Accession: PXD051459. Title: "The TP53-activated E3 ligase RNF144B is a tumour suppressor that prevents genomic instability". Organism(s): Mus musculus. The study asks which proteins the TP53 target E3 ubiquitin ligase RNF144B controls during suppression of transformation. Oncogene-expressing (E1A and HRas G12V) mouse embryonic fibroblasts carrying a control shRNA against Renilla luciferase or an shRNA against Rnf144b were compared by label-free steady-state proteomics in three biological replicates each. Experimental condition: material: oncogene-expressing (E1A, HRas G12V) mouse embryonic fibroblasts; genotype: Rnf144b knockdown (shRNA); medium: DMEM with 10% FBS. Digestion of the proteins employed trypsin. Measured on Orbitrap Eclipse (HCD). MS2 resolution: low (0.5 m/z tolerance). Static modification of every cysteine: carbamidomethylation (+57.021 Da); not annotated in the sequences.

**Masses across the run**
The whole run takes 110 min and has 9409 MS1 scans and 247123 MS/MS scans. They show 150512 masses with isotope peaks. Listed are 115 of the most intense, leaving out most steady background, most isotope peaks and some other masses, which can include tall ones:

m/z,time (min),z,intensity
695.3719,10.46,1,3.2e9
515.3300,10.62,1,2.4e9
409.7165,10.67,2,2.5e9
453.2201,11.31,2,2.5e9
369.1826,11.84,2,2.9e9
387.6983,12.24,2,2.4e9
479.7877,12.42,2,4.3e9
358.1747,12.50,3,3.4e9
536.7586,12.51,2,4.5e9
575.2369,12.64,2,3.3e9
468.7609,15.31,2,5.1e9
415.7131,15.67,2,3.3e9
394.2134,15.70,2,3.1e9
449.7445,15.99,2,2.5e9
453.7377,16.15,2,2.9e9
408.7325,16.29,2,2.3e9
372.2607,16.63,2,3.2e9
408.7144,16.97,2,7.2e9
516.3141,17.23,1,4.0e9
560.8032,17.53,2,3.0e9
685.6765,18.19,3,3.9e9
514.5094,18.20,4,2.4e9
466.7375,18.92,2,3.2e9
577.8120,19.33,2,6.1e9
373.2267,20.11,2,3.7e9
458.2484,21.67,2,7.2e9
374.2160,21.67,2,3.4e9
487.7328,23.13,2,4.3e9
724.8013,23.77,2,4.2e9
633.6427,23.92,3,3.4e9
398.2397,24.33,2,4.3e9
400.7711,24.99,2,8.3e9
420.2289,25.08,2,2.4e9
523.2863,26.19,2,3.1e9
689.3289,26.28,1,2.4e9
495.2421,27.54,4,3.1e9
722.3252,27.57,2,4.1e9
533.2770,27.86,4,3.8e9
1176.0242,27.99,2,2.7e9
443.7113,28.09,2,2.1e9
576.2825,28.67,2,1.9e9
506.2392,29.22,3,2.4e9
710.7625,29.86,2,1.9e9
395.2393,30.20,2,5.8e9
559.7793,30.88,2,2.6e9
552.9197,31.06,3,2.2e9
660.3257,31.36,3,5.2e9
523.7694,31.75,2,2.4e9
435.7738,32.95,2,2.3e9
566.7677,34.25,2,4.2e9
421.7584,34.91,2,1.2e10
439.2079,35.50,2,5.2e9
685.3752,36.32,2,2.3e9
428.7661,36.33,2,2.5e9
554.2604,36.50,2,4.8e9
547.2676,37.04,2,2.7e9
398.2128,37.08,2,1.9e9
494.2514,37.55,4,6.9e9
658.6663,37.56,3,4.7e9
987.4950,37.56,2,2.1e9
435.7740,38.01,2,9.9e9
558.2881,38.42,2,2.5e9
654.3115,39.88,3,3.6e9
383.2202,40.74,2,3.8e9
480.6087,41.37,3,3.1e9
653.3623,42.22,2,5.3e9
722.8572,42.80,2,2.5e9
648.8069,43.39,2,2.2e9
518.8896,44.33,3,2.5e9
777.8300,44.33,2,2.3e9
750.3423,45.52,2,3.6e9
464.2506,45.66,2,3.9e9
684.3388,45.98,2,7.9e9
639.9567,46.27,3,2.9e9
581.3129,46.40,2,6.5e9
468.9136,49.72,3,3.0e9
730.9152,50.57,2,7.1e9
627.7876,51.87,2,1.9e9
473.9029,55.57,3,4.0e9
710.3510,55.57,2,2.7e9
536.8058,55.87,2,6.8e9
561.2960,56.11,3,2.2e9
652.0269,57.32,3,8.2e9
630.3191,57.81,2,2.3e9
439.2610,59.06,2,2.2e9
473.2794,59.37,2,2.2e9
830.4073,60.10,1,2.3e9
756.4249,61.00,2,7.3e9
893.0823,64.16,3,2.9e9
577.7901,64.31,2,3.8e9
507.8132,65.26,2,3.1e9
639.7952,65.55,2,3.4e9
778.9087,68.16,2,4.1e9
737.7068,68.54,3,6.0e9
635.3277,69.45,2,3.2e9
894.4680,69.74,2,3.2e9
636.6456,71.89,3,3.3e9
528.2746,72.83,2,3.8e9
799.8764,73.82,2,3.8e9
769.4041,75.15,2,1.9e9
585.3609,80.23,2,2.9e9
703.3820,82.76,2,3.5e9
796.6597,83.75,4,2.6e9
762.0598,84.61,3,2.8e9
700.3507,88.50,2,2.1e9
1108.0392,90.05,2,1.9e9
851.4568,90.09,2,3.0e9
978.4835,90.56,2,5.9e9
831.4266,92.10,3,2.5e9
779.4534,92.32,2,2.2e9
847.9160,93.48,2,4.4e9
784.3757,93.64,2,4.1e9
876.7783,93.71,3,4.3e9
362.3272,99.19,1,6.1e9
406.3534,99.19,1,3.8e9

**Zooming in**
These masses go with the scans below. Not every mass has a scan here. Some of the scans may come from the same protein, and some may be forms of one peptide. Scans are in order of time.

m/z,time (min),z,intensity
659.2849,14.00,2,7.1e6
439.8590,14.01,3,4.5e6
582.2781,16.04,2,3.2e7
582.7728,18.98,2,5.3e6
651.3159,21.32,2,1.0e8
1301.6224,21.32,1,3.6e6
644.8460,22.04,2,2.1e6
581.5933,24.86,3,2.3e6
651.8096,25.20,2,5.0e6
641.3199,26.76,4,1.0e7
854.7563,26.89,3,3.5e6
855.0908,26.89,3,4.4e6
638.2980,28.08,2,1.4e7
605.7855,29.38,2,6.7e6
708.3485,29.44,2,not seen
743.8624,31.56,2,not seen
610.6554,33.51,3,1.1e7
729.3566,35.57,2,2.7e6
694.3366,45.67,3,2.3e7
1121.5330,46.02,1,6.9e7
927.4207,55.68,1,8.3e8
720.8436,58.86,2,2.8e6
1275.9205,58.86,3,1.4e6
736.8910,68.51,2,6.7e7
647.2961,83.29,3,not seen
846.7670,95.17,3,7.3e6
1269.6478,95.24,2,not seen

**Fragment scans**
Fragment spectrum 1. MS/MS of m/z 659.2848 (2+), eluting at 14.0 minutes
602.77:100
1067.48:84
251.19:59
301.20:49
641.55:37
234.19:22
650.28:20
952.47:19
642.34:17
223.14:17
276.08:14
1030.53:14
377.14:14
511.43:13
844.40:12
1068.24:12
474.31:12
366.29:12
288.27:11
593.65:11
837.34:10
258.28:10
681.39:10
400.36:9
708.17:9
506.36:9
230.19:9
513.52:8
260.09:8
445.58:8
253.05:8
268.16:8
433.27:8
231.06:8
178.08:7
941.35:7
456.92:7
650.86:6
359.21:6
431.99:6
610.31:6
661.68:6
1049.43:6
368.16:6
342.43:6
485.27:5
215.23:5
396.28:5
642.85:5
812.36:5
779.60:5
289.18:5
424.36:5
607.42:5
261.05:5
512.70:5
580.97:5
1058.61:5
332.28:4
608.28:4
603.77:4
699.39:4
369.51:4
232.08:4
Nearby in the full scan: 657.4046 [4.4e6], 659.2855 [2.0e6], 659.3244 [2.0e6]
Best match: LHDDEAMETEK
ID confidence: 99%
Protein: TP53-binding protein 1 (Tp53bp1, P70399)
Matched peaks: y_10++ (602.77) | y_9 (1067.48) | b_2 (251.19) | precursor-H2O++ (650.28) | y_8 (952.47) | a_2 (223.14) | y_2 (276.08) | y_3 (377.14) | b_3 (366.29) | y_7 (837.34) | y_2-H2O (258.28) | b_6 (681.39) | y_6 (708.17) | y_4 (506.36) | b_8 (941.35) | y_3-H2O (359.21) | b_5 (610.31) | y_9-H2O (1049.43) | b_7 (812.36)

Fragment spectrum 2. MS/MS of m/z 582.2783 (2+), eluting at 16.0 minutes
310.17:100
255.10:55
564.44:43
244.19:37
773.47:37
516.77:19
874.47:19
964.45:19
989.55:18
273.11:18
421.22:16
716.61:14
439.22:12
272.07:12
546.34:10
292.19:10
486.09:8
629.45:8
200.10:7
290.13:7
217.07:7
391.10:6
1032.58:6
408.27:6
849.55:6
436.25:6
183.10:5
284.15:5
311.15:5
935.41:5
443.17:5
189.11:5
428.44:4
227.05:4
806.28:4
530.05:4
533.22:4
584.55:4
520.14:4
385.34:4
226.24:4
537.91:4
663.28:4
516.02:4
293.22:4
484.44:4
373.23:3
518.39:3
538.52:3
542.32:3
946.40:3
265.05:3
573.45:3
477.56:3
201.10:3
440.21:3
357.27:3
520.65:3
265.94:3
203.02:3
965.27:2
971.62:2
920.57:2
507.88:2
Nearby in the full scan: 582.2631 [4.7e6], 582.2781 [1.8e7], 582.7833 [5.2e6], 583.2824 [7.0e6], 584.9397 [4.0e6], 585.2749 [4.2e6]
Best match: SSDTGSSNALPK
ID confidence: 99%
Protein: Swi5-dependent recombination DNA repair protein 1 homolog (Sfr1, Q8BP27)
Matched peaks: y_2 (244.19) | y_8 (773.47) | y_9 (874.47) | y_10 (989.55) | b_3-NH3 (273.11) | y_7 (716.61) | b_3-H2O (272.07) | y_6 (629.45) | b_3 (290.13) | b_4 (391.10) | y_4 (428.44) | y_2-H2O (226.24) | b_4-H2O (373.23) | y_5 (542.32) | y_3 (357.27) | b_10 (920.57)

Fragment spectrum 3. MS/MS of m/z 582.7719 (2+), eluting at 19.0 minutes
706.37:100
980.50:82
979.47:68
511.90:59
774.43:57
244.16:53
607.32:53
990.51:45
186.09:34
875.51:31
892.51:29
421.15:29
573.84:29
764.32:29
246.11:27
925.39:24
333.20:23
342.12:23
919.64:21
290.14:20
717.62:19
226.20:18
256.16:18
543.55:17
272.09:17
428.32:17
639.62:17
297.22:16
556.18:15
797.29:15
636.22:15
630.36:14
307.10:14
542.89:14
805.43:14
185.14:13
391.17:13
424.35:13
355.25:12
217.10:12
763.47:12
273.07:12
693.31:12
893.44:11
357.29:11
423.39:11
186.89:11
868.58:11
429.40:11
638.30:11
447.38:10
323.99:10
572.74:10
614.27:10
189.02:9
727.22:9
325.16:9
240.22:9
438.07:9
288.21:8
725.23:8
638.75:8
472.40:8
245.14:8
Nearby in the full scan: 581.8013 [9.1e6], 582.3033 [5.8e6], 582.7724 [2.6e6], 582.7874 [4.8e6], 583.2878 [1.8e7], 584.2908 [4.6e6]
Relative to scan 2, the neutral mass is about 0.99 Da heavier. Shared peaks include that scan's b_3, b_4, y_2, y_3 and y_4.
Best match: SSDTGSSN(deam)ALPK
ID confidence: 98%
Protein: Swi5-dependent recombination DNA repair protein 1 homolog (Sfr1, Q8BP27)
Matched peaks: y_8 (774.43) | y_2 (244.16) | y_10 (990.51) | y_9 (875.51) | precursor-H2O++ (573.84) | b_3 (290.14) | y_2-H2O (226.20) | b_3-H2O (272.09) | y_4 (428.32) | y_6 (630.36) | b_4 (391.17) | y_3 (357.29)

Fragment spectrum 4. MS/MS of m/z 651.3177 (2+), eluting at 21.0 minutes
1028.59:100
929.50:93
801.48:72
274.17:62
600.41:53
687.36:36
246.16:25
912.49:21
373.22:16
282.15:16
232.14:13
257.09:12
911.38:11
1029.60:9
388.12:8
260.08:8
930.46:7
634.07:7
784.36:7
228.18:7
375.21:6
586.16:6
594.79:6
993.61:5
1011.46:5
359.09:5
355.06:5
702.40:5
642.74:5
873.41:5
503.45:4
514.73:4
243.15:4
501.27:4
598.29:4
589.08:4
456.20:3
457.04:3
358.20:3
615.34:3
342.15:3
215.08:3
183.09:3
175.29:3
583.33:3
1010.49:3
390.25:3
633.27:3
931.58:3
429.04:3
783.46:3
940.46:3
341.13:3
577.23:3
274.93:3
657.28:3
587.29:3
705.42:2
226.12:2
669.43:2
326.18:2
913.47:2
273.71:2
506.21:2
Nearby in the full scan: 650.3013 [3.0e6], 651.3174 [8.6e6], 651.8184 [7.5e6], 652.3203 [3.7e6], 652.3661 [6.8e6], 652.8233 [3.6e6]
Best match: LCVQNSPQEAR
ID confidence: 99%
Protein: Cleavage stimulation factor subunit 2 (Cstf2, Q8BIQ5)
Matched peaks: y_9 (1028.59) | y_8 (929.50) | y_7 (801.48) | b_2 (274.17) | y_5 (600.41) | y_6 (687.36) | y_2 or a_2 (246.16) | y_8-NH3 (912.49) | b_3 (373.22) | b_2-NH3 (257.09) | y_8-H2O (911.38) | y_9 iso1 (1029.60) | y_8 iso1 (930.46) | y_7-NH3 (784.36) | y_2-H2O (228.18) | y_3 (375.21) | y_10++ (594.79) | b_6 (702.40) | y_4 (503.45) | b_4 (501.27) | b_5-NH3 (598.29) | y_3-NH3 (358.20) | b_5 (615.34) | y_1 (175.29) | y_5-NH3 (583.33) | y_9-H2O (1010.49) | y_7-H2O (783.46) | y_6-H2O (669.43) | y_8-NH3 iso1 (913.47)

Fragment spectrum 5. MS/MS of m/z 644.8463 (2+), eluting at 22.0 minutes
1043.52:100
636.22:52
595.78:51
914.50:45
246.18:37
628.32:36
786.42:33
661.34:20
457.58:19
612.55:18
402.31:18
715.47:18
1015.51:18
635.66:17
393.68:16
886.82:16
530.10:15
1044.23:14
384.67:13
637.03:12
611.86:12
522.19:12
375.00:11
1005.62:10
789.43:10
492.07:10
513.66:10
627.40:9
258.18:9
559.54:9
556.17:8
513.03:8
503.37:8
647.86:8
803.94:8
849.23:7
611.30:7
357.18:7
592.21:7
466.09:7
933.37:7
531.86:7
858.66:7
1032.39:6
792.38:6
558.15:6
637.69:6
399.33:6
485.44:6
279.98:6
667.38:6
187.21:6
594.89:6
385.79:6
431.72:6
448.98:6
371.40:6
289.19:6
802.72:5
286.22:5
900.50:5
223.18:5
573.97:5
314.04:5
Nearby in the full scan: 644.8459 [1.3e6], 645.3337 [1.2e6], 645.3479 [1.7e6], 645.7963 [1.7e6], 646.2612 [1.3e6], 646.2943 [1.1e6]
Best match: RGLSVDSAQEVK
ID confidence: 99%
Protein: Transformation/transcription domain-associated protein (Trrap, A0A1D5RLL4)
Matched peaks: b_10 (1043.52) | precursor-H2O++ (636.22) | b_9 (914.50) | y_2 (246.18) | b_6 (628.32) | b_8 (786.42) | y_6 (661.34) | b_7 (715.47) | a_10 (1015.51) | b_8++ (393.68) | y_4 (503.37) | b_6-NH3 (611.30) | y_3-H2O (357.18)

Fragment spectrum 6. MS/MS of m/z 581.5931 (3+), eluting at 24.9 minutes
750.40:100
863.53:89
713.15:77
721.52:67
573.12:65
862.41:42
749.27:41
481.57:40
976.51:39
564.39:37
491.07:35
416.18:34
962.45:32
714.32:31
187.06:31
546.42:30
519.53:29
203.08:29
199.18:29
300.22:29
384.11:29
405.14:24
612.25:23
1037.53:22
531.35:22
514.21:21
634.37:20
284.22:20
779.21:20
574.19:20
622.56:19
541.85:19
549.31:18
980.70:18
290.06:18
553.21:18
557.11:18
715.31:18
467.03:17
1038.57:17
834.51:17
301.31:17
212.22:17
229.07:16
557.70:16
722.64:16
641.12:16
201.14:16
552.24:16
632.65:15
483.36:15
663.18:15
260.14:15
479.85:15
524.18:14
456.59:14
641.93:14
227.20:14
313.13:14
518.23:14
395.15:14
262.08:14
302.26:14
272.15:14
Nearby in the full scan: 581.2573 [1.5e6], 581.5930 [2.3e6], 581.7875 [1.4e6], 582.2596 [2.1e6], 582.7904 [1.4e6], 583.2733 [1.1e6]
Best match: SDVCEDGPGLTAEQHK
ID confidence: 99%
Protein: tRNA N(3)-cytidine methyltransferase METTL2 (Mettl2, Q8BMK1)
Matched peaks: y_6 (713.15) | y_13++ (721.52) | b_5-H2O (573.12) | y_13+++ (481.57) | y_9++ (491.07) | y_6 iso1 (714.32) | y_10++ (519.53) | b_2 (203.08) | y_5 (612.25) | y_10 (1037.53) | y_2 (284.22) | b_5-H2O iso1 (574.19) | y_10 iso1 (1038.57) | y_4-NH3 (524.18) | y_3-NH3 (395.15)

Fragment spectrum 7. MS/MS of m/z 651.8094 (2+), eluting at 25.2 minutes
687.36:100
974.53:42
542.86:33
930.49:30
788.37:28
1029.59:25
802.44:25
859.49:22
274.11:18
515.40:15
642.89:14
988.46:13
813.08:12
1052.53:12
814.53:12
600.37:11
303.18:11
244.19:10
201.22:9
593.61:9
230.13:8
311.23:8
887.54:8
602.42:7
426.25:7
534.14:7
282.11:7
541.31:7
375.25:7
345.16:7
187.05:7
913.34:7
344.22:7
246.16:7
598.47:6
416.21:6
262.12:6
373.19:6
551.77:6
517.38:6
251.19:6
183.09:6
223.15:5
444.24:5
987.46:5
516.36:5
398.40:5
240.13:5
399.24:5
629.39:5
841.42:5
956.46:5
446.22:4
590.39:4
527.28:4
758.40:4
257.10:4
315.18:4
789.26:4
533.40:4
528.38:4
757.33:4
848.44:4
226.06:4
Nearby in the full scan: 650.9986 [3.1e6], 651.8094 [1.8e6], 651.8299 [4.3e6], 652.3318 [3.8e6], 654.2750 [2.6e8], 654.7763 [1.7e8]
Compared with scan 4, this peptide measures about 0.98 Da heavier. Shared peaks include scan 4's b_2, b_3, y_3, y_5 and y_6.
Best match: LCVQN(deam)SPQEAR
ID confidence: 99%
Protein: Cleavage stimulation factor subunit 2 (Cstf2, Q8BIQ5)
Matched peaks: y_6 (687.36) | y_8 (930.49) | y_9 (1029.59) | y_7 (802.44) | b_2 (274.11) | y_9++ (515.40) | precursor-H2O++ (642.89) | y_5 (600.37) | y_3 (375.25) | a_3 (345.16) | y_6++ (344.22) | b_3 (373.19)

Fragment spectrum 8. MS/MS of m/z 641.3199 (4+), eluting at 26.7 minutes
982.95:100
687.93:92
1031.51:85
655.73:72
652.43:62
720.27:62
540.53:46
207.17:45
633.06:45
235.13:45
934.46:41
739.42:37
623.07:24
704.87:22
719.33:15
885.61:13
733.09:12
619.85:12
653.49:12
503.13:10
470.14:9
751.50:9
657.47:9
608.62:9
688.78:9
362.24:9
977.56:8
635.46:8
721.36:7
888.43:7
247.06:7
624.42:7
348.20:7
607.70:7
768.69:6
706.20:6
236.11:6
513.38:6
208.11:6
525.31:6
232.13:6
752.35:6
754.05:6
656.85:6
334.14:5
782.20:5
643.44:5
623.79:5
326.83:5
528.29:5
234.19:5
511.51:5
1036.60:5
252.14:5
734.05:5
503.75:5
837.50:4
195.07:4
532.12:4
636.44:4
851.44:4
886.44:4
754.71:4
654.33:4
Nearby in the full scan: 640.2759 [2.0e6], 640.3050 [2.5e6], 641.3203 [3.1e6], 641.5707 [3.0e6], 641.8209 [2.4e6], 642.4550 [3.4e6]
Best match: AYLGPPPPPHQGPPMHHVPGHEGR
ID confidence: 99%
Protein: Cleavage stimulation factor subunit 2 (Cstf2, Q8BIQ5)
Matched peaks: y_18++ (982.95) | y_19+++ (687.93) | b_13++ or y_18+++ (655.73) | y_6 (652.43) | y_20+++ (720.27) | a_2 (207.17) | b_2 (235.13) | y_21+++ (739.42) | y_17+++ (623.07) | y_16++ (885.61) | y_6 iso1 (653.49) | y_13+++ (470.14) | y_7 (751.50) | y_6-NH3 (635.46) | y_8 (888.43) | b_3 (348.20) | y_14++ (768.69) | y_2 (232.13) | y_7 iso1 (752.35)

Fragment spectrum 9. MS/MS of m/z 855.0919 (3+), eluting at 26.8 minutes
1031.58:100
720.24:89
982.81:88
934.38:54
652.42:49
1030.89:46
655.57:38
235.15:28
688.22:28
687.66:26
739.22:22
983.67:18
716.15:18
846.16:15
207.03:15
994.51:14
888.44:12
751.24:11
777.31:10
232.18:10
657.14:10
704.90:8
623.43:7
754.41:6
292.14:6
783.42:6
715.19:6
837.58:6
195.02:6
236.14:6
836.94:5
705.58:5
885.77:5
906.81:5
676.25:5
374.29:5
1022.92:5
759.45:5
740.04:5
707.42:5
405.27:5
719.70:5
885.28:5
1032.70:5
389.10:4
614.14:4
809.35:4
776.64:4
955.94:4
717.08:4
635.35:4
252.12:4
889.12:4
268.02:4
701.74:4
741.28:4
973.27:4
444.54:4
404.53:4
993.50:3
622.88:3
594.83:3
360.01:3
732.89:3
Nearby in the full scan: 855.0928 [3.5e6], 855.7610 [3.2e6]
Best match: AYLGPPPPPHQGPPMHHVPGHEGR as its M+1 isotope
ID confidence: 98%
Protein: Cleavage stimulation factor subunit 2 (Cstf2, Q8BIQ5)
Matched peaks: y_20+++ (720.24) | y_18++ (982.81) | y_17++ (934.38) | y_6 (652.42) | y_19++ (1030.89) | b_13++ (655.57) | b_2 (235.15) | y_19+++ (687.66) | y_21+++ (739.22) | y_8 (888.44) | y_7 (751.24) | y_2 (232.18) | y_15++ (836.94) | b_4 (405.27) | y_6-NH3 (635.35)

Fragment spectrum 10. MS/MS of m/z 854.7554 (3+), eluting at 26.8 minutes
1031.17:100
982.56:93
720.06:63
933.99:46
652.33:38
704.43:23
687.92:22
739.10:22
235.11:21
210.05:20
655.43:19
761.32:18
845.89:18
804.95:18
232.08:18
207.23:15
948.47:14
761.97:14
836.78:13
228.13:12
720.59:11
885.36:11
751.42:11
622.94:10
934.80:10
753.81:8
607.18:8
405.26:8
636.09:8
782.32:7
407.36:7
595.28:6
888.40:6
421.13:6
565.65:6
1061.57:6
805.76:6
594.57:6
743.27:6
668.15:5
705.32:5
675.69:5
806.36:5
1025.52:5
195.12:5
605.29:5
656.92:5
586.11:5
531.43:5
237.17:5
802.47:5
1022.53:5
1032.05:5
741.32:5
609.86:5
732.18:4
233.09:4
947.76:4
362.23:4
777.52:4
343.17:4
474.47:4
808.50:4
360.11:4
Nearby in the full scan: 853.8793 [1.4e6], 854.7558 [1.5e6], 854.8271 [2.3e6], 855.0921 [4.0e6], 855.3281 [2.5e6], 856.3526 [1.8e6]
Same neutral mass as scan 8, in a different charge state and at about the same time. Recurring here: scan 8's y_6, y_7, y_8, y_16++, y_18++, y_19+++, y_20+++ and y_21+++.
Best match: AYLGPPPPPHQGPPMHHVPGHEGR
ID confidence: 99%
Protein: Cleavage stimulation factor subunit 2 (Cstf2, Q8BIQ5)
Matched peaks: y_19++ (1031.17) | y_18++ (982.56) | y_20+++ (720.06) | y_17++ (933.99) | y_6 (652.33) | y_19+++ (687.92) | y_21+++ (739.10) | b_2 (235.11) | b_13++ or y_18+++ (655.43) | y_2 (232.08) | a_2 (207.23) | y_15++ (836.78) | y_16++ (885.36) | y_7 (751.42) | b_12++ (607.18) | b_4 (405.26) | y_8 (888.40) | y_9 (1025.52) | y_3-H2O (343.17)

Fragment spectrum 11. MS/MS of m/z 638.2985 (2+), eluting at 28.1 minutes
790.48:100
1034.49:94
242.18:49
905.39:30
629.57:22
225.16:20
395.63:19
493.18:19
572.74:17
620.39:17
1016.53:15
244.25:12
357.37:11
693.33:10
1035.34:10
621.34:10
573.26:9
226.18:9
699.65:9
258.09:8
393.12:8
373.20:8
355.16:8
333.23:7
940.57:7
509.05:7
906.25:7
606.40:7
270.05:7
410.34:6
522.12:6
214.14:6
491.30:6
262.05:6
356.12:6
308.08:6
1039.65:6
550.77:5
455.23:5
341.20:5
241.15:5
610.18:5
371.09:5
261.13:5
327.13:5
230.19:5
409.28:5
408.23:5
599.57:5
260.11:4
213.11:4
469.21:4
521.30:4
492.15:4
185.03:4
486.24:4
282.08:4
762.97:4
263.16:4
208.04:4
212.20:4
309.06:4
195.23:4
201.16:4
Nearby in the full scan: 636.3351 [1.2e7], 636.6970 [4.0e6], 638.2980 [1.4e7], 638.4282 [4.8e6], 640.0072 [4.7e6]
Best match: IQEDPSLCGEK
ID confidence: 99%
Protein: COMM domain-containing protein 9 (Commd9, Q8K2Q0)
Matched peaks: y_7 (790.48) | y_9 (1034.49) | b_2 (242.18) | y_8 (905.39) | precursor-H2O++ (629.57) | b_2-NH3 (225.16) | y_7++ (395.63) | y_4 (493.18) | y_10-H2O++ (572.74) | y_9-H2O (1016.53) | y_6 (693.33) | y_9 iso1 (1035.34) | y_2-H2O (258.09) | y_3 (333.23) | y_8 iso1 (906.25) | y_5 (606.40) | a_2 (214.14) | b_4-NH3 (469.21) | b_4 (486.24)

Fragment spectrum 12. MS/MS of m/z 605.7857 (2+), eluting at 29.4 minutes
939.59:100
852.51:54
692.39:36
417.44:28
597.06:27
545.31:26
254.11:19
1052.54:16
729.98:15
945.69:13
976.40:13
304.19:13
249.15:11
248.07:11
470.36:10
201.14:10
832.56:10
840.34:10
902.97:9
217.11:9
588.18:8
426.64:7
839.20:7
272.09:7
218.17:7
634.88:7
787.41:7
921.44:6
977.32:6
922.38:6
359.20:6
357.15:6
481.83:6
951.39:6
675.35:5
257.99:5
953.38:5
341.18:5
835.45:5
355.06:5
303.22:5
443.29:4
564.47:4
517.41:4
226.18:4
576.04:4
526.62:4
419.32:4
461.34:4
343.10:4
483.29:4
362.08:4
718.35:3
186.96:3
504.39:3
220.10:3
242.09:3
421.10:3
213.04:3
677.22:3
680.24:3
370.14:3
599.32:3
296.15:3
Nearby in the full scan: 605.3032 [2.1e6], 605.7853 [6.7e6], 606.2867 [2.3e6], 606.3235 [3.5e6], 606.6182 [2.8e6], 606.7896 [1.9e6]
Best match: ASLSCFQNQR
ID confidence: 99%
Protein: SWI/SNF-related matrix-associated actin-dependent regulator of chromatin subfamily A containing DEAD/H box 1 (Smarcad1, Q04692)
Matched peaks: y_7 (939.59) | y_6 (852.51) | y_5 (692.39) | y_3 (417.44) | precursor-H2O++ (597.06) | y_4 (545.31) | b_3-H2O (254.11) | y_8 (1052.54) | y_7++ (470.36) | b_3 (272.09) | y_7-H2O (921.44) | b_4 (359.20) | y_5-NH3 (675.35) | b_4-H2O (341.18) | y_6-NH3 (835.45) | y_2 (303.22)

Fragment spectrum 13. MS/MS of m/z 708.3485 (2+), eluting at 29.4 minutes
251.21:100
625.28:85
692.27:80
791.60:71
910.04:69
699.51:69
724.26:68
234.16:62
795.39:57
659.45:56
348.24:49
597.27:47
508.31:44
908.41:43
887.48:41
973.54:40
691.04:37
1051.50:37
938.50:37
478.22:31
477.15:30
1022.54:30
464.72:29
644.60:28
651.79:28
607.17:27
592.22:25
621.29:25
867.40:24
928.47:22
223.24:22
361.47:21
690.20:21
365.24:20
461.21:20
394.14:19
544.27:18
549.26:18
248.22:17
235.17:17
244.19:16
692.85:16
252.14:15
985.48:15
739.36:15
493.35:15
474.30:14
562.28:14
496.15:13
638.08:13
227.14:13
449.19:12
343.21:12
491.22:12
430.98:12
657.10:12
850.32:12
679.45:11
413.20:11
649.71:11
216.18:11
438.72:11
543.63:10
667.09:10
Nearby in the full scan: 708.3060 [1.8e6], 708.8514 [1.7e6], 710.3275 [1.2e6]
Best match: LHNLAQFDGGESK
ID confidence: 99%
Protein: Transformation/transcription domain-associated protein (Trrap, A0A1D5RLL4)
Matched peaks: b_2 (251.21) | precursor-H2O++ (699.51) | y_2 (234.16) | b_3-NH3 (348.24) | y_10 (1051.50) | y_9 (938.50) | b_4 (478.22) | y_5 (477.15) | y_12++ (651.79) | y_6 (592.22) | y_8 (867.40) | a_2 (223.24) | b_3 (365.24) | b_4-NH3 (461.21) | b_5 (549.26) | y_7 (739.36) | y_8-NH3 (850.32) | y_2-H2O (216.18)

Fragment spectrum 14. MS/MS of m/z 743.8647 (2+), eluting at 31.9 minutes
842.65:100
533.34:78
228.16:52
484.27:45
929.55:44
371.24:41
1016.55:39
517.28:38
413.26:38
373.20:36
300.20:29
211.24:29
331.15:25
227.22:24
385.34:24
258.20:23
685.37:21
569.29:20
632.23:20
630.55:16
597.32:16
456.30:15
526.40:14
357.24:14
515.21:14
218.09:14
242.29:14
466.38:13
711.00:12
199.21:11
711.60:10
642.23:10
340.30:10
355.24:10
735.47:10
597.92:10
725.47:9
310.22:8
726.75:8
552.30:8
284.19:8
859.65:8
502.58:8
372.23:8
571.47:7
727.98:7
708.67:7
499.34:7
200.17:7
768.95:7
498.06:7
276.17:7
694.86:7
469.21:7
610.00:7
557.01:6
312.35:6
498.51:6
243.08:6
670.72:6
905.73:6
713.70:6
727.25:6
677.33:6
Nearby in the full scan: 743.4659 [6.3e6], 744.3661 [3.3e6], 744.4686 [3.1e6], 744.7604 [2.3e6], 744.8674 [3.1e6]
Best match: VQENSSPLVCPEK
ID confidence: 99%
Protein: tRNA N(3)-cytidine methyltransferase METTL2 (Mettl2, Q8BMK1)
Matched peaks: y_7 (842.65) | y_4 (533.34) | b_2 (228.16) | y_8 (929.55) | y_9 (1016.55) | y_3 (373.20) | b_2-NH3 (211.24) | y_2-H2O (258.20) | y_5 (632.23) | y_11++ (630.55) | b_3 (357.24) | y_4-H2O (515.21) | b_3-NH3 (340.30) | y_3-H2O (355.24) | y_2 (276.17)

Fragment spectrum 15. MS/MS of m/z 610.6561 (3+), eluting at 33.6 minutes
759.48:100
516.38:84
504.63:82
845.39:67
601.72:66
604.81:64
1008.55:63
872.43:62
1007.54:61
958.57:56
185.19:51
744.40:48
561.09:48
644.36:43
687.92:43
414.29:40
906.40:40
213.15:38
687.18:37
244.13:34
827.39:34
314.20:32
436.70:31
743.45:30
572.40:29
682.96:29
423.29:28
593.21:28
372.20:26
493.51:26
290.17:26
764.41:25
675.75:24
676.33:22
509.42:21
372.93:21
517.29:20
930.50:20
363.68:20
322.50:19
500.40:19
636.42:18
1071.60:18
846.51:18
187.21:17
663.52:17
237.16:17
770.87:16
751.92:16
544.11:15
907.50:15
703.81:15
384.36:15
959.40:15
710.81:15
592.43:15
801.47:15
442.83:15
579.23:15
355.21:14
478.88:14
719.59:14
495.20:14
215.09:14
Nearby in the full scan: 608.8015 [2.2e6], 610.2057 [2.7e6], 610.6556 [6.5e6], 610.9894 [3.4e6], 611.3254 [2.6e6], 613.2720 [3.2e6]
Best match: RLCAATATILDKPEDR
ID confidence: 99%
Protein: D-dopachrome decarboxylase (Ddt, O35215)
Matched peaks: y_6 (759.48) | y_4 (516.38) | b_8 (845.39) | precursor-H2O+++ (604.81) | y_7 (872.43) | b_9 (958.57) | b_7 (744.40) | y_5 (644.36) | b_5 (572.40) | b_8++ (423.29) | y_8++ (493.51) | y_2 (290.17) | b_7++ (372.93) | y_4 iso1 (517.29) | b_10 (1071.60) | b_8 iso1 (846.51) | b_14++ (770.87) | y_9++ (544.11) | b_9 iso1 (959.40) | y_10++ (579.23)

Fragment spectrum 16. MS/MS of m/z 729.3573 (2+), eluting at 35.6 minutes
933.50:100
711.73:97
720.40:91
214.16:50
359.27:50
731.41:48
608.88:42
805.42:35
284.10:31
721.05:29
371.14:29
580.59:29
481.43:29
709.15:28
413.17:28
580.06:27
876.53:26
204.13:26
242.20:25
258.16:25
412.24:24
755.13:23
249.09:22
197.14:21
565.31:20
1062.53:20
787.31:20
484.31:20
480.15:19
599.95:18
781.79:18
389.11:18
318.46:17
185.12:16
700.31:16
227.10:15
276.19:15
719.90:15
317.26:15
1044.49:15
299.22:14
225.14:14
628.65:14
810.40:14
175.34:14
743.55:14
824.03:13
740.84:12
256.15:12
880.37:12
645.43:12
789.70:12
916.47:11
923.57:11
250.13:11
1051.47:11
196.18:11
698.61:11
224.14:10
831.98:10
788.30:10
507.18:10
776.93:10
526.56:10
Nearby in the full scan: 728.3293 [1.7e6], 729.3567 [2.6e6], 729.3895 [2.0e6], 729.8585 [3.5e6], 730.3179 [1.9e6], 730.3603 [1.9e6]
Best match: QLGPEGACQQLEK
ID confidence: 99%
Protein: TP53-binding protein 1 (Tp53bp1, P70399)
Matched peaks: y_8 (933.50) | precursor-H2O++ (720.40) | a_2 (214.16) | y_11++ (608.88) | y_6 (805.42) | y_10++ (580.59) | y_7 (876.53) | b_2 (242.20) | y_2-H2O (258.16) | b_6-NH3 (565.31) | y_9 (1062.53) | y_3 (389.11) | y_2 (276.19) | y_9-H2O (1044.49) | b_3 (299.22) | b_2-NH3 (225.14) | y_5 (645.43) | y_8-NH3 (916.47) | b_10-H2O (1051.47) | b_2-H2O (224.14) | b_5-H2O (507.18)

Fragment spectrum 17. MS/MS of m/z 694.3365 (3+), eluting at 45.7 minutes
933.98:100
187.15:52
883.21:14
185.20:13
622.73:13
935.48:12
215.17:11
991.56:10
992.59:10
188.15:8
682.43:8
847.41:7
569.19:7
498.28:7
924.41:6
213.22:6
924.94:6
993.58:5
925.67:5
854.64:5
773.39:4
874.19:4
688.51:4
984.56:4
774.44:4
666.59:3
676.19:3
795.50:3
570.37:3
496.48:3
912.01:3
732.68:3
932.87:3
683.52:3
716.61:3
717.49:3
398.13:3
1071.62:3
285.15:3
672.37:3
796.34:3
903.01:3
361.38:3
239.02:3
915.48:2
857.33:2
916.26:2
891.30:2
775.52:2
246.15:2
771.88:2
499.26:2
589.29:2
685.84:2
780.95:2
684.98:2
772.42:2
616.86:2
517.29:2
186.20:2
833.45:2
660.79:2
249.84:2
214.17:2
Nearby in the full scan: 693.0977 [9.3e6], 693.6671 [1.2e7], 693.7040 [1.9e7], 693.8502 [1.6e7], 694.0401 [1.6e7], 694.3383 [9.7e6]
Best match: none found

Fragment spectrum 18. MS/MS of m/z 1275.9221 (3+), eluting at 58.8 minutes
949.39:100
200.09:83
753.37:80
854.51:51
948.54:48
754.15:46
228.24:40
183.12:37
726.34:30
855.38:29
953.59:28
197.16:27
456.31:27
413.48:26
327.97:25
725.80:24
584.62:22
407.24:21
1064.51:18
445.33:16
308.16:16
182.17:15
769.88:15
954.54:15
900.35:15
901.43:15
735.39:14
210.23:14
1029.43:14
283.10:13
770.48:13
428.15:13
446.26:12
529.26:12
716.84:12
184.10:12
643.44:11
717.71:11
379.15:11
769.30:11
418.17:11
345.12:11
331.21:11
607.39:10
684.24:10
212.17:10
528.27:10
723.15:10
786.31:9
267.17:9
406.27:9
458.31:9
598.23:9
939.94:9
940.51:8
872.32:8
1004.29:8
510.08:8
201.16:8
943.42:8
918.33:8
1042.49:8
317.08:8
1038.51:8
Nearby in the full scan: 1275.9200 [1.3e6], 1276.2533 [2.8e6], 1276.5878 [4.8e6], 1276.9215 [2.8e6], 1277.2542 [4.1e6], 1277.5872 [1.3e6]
Best match: QVPVMQGAGMQGASMQGGSQPGGFSPGQSQVTPQDHEK
ID confidence: 90%
Protein: Cleavage stimulation factor subunit 2 (Cstf2, Q8BIQ5)
Matched peaks: a_2 (200.09) | y_6 (753.37) | y_7 (854.51) | y_18++ (948.54) | b_2 (228.24) | y_7 iso1 (855.38) | y_8 (953.59) | y_8 iso1 (954.54) | y_6-H2O (735.39) | b_2-H2O (210.23) | y_4 (528.27) | b_4-H2O or b_8++ (406.27) | y_28+++ (943.42)

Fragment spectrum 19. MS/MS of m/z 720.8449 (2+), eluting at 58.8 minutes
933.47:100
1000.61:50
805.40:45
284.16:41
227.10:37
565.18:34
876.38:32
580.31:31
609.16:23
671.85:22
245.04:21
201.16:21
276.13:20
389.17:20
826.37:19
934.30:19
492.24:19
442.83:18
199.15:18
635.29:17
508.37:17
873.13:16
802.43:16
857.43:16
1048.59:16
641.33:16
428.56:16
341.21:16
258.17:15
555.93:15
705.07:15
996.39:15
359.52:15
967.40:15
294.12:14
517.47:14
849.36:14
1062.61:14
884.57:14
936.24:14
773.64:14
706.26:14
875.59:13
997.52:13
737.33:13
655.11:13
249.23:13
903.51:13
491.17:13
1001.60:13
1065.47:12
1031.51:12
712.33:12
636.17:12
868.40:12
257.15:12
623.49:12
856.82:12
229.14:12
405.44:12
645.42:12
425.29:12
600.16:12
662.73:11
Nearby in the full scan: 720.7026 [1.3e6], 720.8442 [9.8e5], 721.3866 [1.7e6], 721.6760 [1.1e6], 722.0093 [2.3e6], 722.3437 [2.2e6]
Relative to scan 16, this peptide measures about 17.02 Da lighter. Recurring here: scan 16's y_2, y_3, y_5, y_6, y_7, y_8, y_9 and y_10++.
Best match: (pyro)-QLGPEGACQQLEK
ID confidence: 99%
Protein: TP53-binding protein 1 (Tp53bp1, P70399)
Matched peaks: y_8 (933.47) | y_6 (805.40) | b_6 (565.18) | y_7 (876.38) | y_10++ (580.31) | y_2 (276.13) | y_3 (389.17) | y_8 iso1 (934.30) | b_5 (508.37) | y_2-H2O (258.17) | y_9 (1062.61) | b_5-NH3 (491.17) | y_5 (645.42)

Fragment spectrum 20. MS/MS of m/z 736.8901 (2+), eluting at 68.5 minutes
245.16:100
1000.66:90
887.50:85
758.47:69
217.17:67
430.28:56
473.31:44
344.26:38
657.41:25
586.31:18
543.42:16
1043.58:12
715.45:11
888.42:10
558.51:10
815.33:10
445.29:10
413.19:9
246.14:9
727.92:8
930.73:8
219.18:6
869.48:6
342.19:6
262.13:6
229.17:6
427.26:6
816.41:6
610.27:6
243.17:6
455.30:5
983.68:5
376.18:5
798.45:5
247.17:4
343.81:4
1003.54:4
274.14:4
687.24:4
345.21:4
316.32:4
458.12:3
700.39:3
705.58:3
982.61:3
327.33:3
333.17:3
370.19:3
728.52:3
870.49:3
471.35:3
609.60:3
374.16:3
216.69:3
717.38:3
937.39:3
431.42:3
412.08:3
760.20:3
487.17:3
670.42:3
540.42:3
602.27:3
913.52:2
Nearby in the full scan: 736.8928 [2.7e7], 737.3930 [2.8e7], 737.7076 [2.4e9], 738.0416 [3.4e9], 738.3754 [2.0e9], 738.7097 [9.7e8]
Best match: PFVELETNLPASR
ID confidence: 99%
Protein: D-dopachrome decarboxylase (Ddt, O35215)
Matched peaks: b_2 (245.16) | y_9 (1000.66) | y_8 (887.50) | y_7 (758.47) | a_2 (217.17) | y_4 (430.28) | b_4 (473.31) | b_3 (344.26) | y_6 (657.41) | b_5 (586.31) | y_5 (543.42) | b_9 (1043.58) | b_6 (715.45) | y_8 iso1 (888.42) | a_5 (558.51) | a_4 (445.29) | y_4-NH3 (413.19) | precursor-H2O++ (727.92) | y_8-H2O (869.48) | y_2 (262.13) | b_7 (816.41) | b_4-H2O (455.30) | b_7-H2O (798.45) | y_9-H2O (982.61) | y_3 (333.17) | y_4 iso1 (431.42) | b_8-NH3 (913.52)

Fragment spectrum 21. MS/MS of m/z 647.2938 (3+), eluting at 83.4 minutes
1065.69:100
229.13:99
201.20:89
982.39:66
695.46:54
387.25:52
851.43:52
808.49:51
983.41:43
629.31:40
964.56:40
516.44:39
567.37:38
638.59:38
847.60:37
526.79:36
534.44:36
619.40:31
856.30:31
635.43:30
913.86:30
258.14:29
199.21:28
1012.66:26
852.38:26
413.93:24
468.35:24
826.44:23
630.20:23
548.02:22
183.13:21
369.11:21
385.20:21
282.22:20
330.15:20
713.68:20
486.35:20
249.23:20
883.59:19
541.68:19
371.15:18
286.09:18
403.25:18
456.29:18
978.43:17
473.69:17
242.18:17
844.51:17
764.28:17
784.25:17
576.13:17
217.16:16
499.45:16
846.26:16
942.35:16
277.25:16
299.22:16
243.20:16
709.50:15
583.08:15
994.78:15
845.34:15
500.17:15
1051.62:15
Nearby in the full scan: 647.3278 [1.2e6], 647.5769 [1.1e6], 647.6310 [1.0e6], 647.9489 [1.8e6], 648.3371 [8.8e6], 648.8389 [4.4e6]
Best match: LLCELQSIMSEDEDEK as its M+1 isotope
ID confidence: 99%
Protein: Swi5-dependent recombination DNA repair protein 1 homolog (Sfr1, Q8BP27)
Matched peaks: y_8 (982.39) | b_3 (387.25) | y_7 (851.43) | y_8 iso1 (983.41) | b_5 (629.31) | b_4 (516.44) | y_5 (635.43) | y_15++ (913.86) | y_2-H2O (258.14) | a_2 (199.21) | y_7 iso1 (852.38) | b_7-H2O (826.44) | b_7 (844.51) | y_6 (764.28)

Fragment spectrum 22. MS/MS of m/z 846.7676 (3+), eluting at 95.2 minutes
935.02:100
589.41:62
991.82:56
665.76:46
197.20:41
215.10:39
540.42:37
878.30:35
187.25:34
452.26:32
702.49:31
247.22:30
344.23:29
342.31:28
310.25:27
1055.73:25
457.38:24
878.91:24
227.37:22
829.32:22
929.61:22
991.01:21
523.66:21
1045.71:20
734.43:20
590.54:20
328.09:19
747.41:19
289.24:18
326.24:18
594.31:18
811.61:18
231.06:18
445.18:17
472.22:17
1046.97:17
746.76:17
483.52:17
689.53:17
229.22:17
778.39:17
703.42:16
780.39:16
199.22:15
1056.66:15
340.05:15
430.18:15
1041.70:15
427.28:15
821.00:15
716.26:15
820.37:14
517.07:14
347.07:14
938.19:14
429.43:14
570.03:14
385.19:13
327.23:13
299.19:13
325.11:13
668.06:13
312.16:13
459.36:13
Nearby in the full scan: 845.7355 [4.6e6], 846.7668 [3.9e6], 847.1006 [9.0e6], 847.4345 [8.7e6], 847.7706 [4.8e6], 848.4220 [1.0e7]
Best match: LTLTELIDFYGIDDNLLHYNR
ID confidence: 99%
Protein: Swi5-dependent recombination DNA repair protein 1 homolog (Sfr1, Q8BP27)
Matched peaks: y_4 (589.41) | y_11++ (665.76) | b_2-H2O (197.20) | b_2 (215.10) | b_5-H2O (540.42) | y_14++ (878.30) | a_2 (187.25) | y_3 (452.26) | y_5 (702.49) | y_17++ (1055.73) | y_7 (929.61) | y_16++ (991.01) | y_4 iso1 (590.54) | y_2 (289.24) | y_5 iso1 (703.42) | b_4 (429.43)

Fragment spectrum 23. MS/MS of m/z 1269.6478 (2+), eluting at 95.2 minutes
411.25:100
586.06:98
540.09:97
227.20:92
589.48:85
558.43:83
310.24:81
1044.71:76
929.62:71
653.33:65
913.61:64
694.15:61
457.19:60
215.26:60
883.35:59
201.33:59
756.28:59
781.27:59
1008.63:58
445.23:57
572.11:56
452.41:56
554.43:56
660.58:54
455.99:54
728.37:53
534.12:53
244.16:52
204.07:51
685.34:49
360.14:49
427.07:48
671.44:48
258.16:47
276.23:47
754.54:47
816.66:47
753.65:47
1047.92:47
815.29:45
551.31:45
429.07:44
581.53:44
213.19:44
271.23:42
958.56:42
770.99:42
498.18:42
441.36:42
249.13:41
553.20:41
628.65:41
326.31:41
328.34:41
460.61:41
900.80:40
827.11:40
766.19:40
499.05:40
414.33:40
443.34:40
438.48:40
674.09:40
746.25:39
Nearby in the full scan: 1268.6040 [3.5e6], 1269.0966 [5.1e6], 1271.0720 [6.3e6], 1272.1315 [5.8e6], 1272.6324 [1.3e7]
The same neutral mass as scan 22, in a different charge state and at about the same time. The peaks in common include that scan's b_2, y_3, y_4 and y_7.
Best match: LTLTELIDFYGIDDNLLHYNR
ID confidence: 99%
Protein: Swi5-dependent recombination DNA repair protein 1 homolog (Sfr1, Q8BP27)
Matched peaks: y_4 (589.48) | b_5 (558.43) | y_8 (1044.71) | y_7 (929.62) | b_2 (215.26) | y_3 (452.41) | b_6 (671.44) | b_3 (328.34)

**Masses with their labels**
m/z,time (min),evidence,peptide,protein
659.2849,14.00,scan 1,LHDDEAMETEK,Tp53bp1
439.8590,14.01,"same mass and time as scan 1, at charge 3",LHDDEAMETEK,Tp53bp1
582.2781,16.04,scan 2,SSDTGSSNALPK,Sfr1
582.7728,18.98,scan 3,SSDTGSSN(deam)ALPK,Sfr1
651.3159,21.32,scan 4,LCVQNSPQEAR,Cstf2
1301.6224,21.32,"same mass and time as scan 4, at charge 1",LCVQNSPQEAR,Cstf2
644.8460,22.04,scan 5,RGLSVDSAQEVK,Trrap
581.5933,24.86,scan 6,SDVCEDGPGLTAEQHK,Mettl2
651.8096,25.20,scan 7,LCVQN(deam)SPQEAR,Cstf2
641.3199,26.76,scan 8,AYLGPPPPPHQGPPMHHVPGHEGR,Cstf2
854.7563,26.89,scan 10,AYLGPPPPPHQGPPMHHVPGHEGR,Cstf2
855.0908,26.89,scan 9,AYLGPPPPPHQGPPMHHVPGHEGR as its M+1 isotope,Cstf2
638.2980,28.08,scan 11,IQEDPSLCGEK,Commd9
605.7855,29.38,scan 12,ASLSCFQNQR,Smarcad1
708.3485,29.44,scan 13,LHNLAQFDGGESK,Trrap
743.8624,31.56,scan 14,VQENSSPLVCPEK,Mettl2
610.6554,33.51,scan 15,RLCAATATILDKPEDR,Ddt
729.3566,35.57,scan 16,QLGPEGACQQLEK,Tp53bp1
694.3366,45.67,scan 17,unassigned,-
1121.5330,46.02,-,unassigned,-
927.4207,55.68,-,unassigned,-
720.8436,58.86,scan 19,(pyro)-QLGPEGACQQLEK,Tp53bp1
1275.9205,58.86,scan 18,QVPVMQGAGMQGASMQGGSQPGGFSPGQSQVTPQDHEK,Cstf2
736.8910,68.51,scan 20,PFVELETNLPASR,Ddt
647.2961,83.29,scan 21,LLCELQSIMSEDEDEK as its M+1 isotope,Sfr1
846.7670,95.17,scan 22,LTLTELIDFYGIDDNLLHYNR,Sfr1
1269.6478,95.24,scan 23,LTLTELIDFYGIDDNLLHYNR,Sfr1

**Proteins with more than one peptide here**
- Scans 1, 16 and 19: 2 peptides of TP53-binding protein 1 (Tp53bp1, P70399). These scans cover residues 409-419 and 864-876 of its 1969 residues.
- Scans 2, 3, 21, 22 and 23: 3 peptides of Swi5-dependent recombination DNA repair protein 1 homolog (Sfr1, Q8BP27). These scans cover residues 203-214 and 275-311 of its 319 residues.
- Scans 4, 7, 8, 9, 10 and 18: 3 peptides of Cleavage stimulation factor subunit 2 (Cstf2, Q8BIQ5). These scans cover residues 149-159, 345-368 and 503-540 of its 580 residues.
- Scans 5 and 13: 2 peptides of Transformation/transcription domain-associated protein (Trrap, A0A1D5RLL4). These scans cover residues 2047-2058 and 3822-3834 of its 3859 residues.
- Scans 6 and 14: 2 peptides of tRNA N(3)-cytidine methyltransferase METTL2 (Mettl2, Q8BMK1). These scans cover residues 54-66 and 120-135 of its 389 residues.
- Scans 15 and 20: 2 peptides of D-dopachrome decarboxylase (Ddt, O35215). These scans cover residues 2-14 and 22-37 of its 118 residues.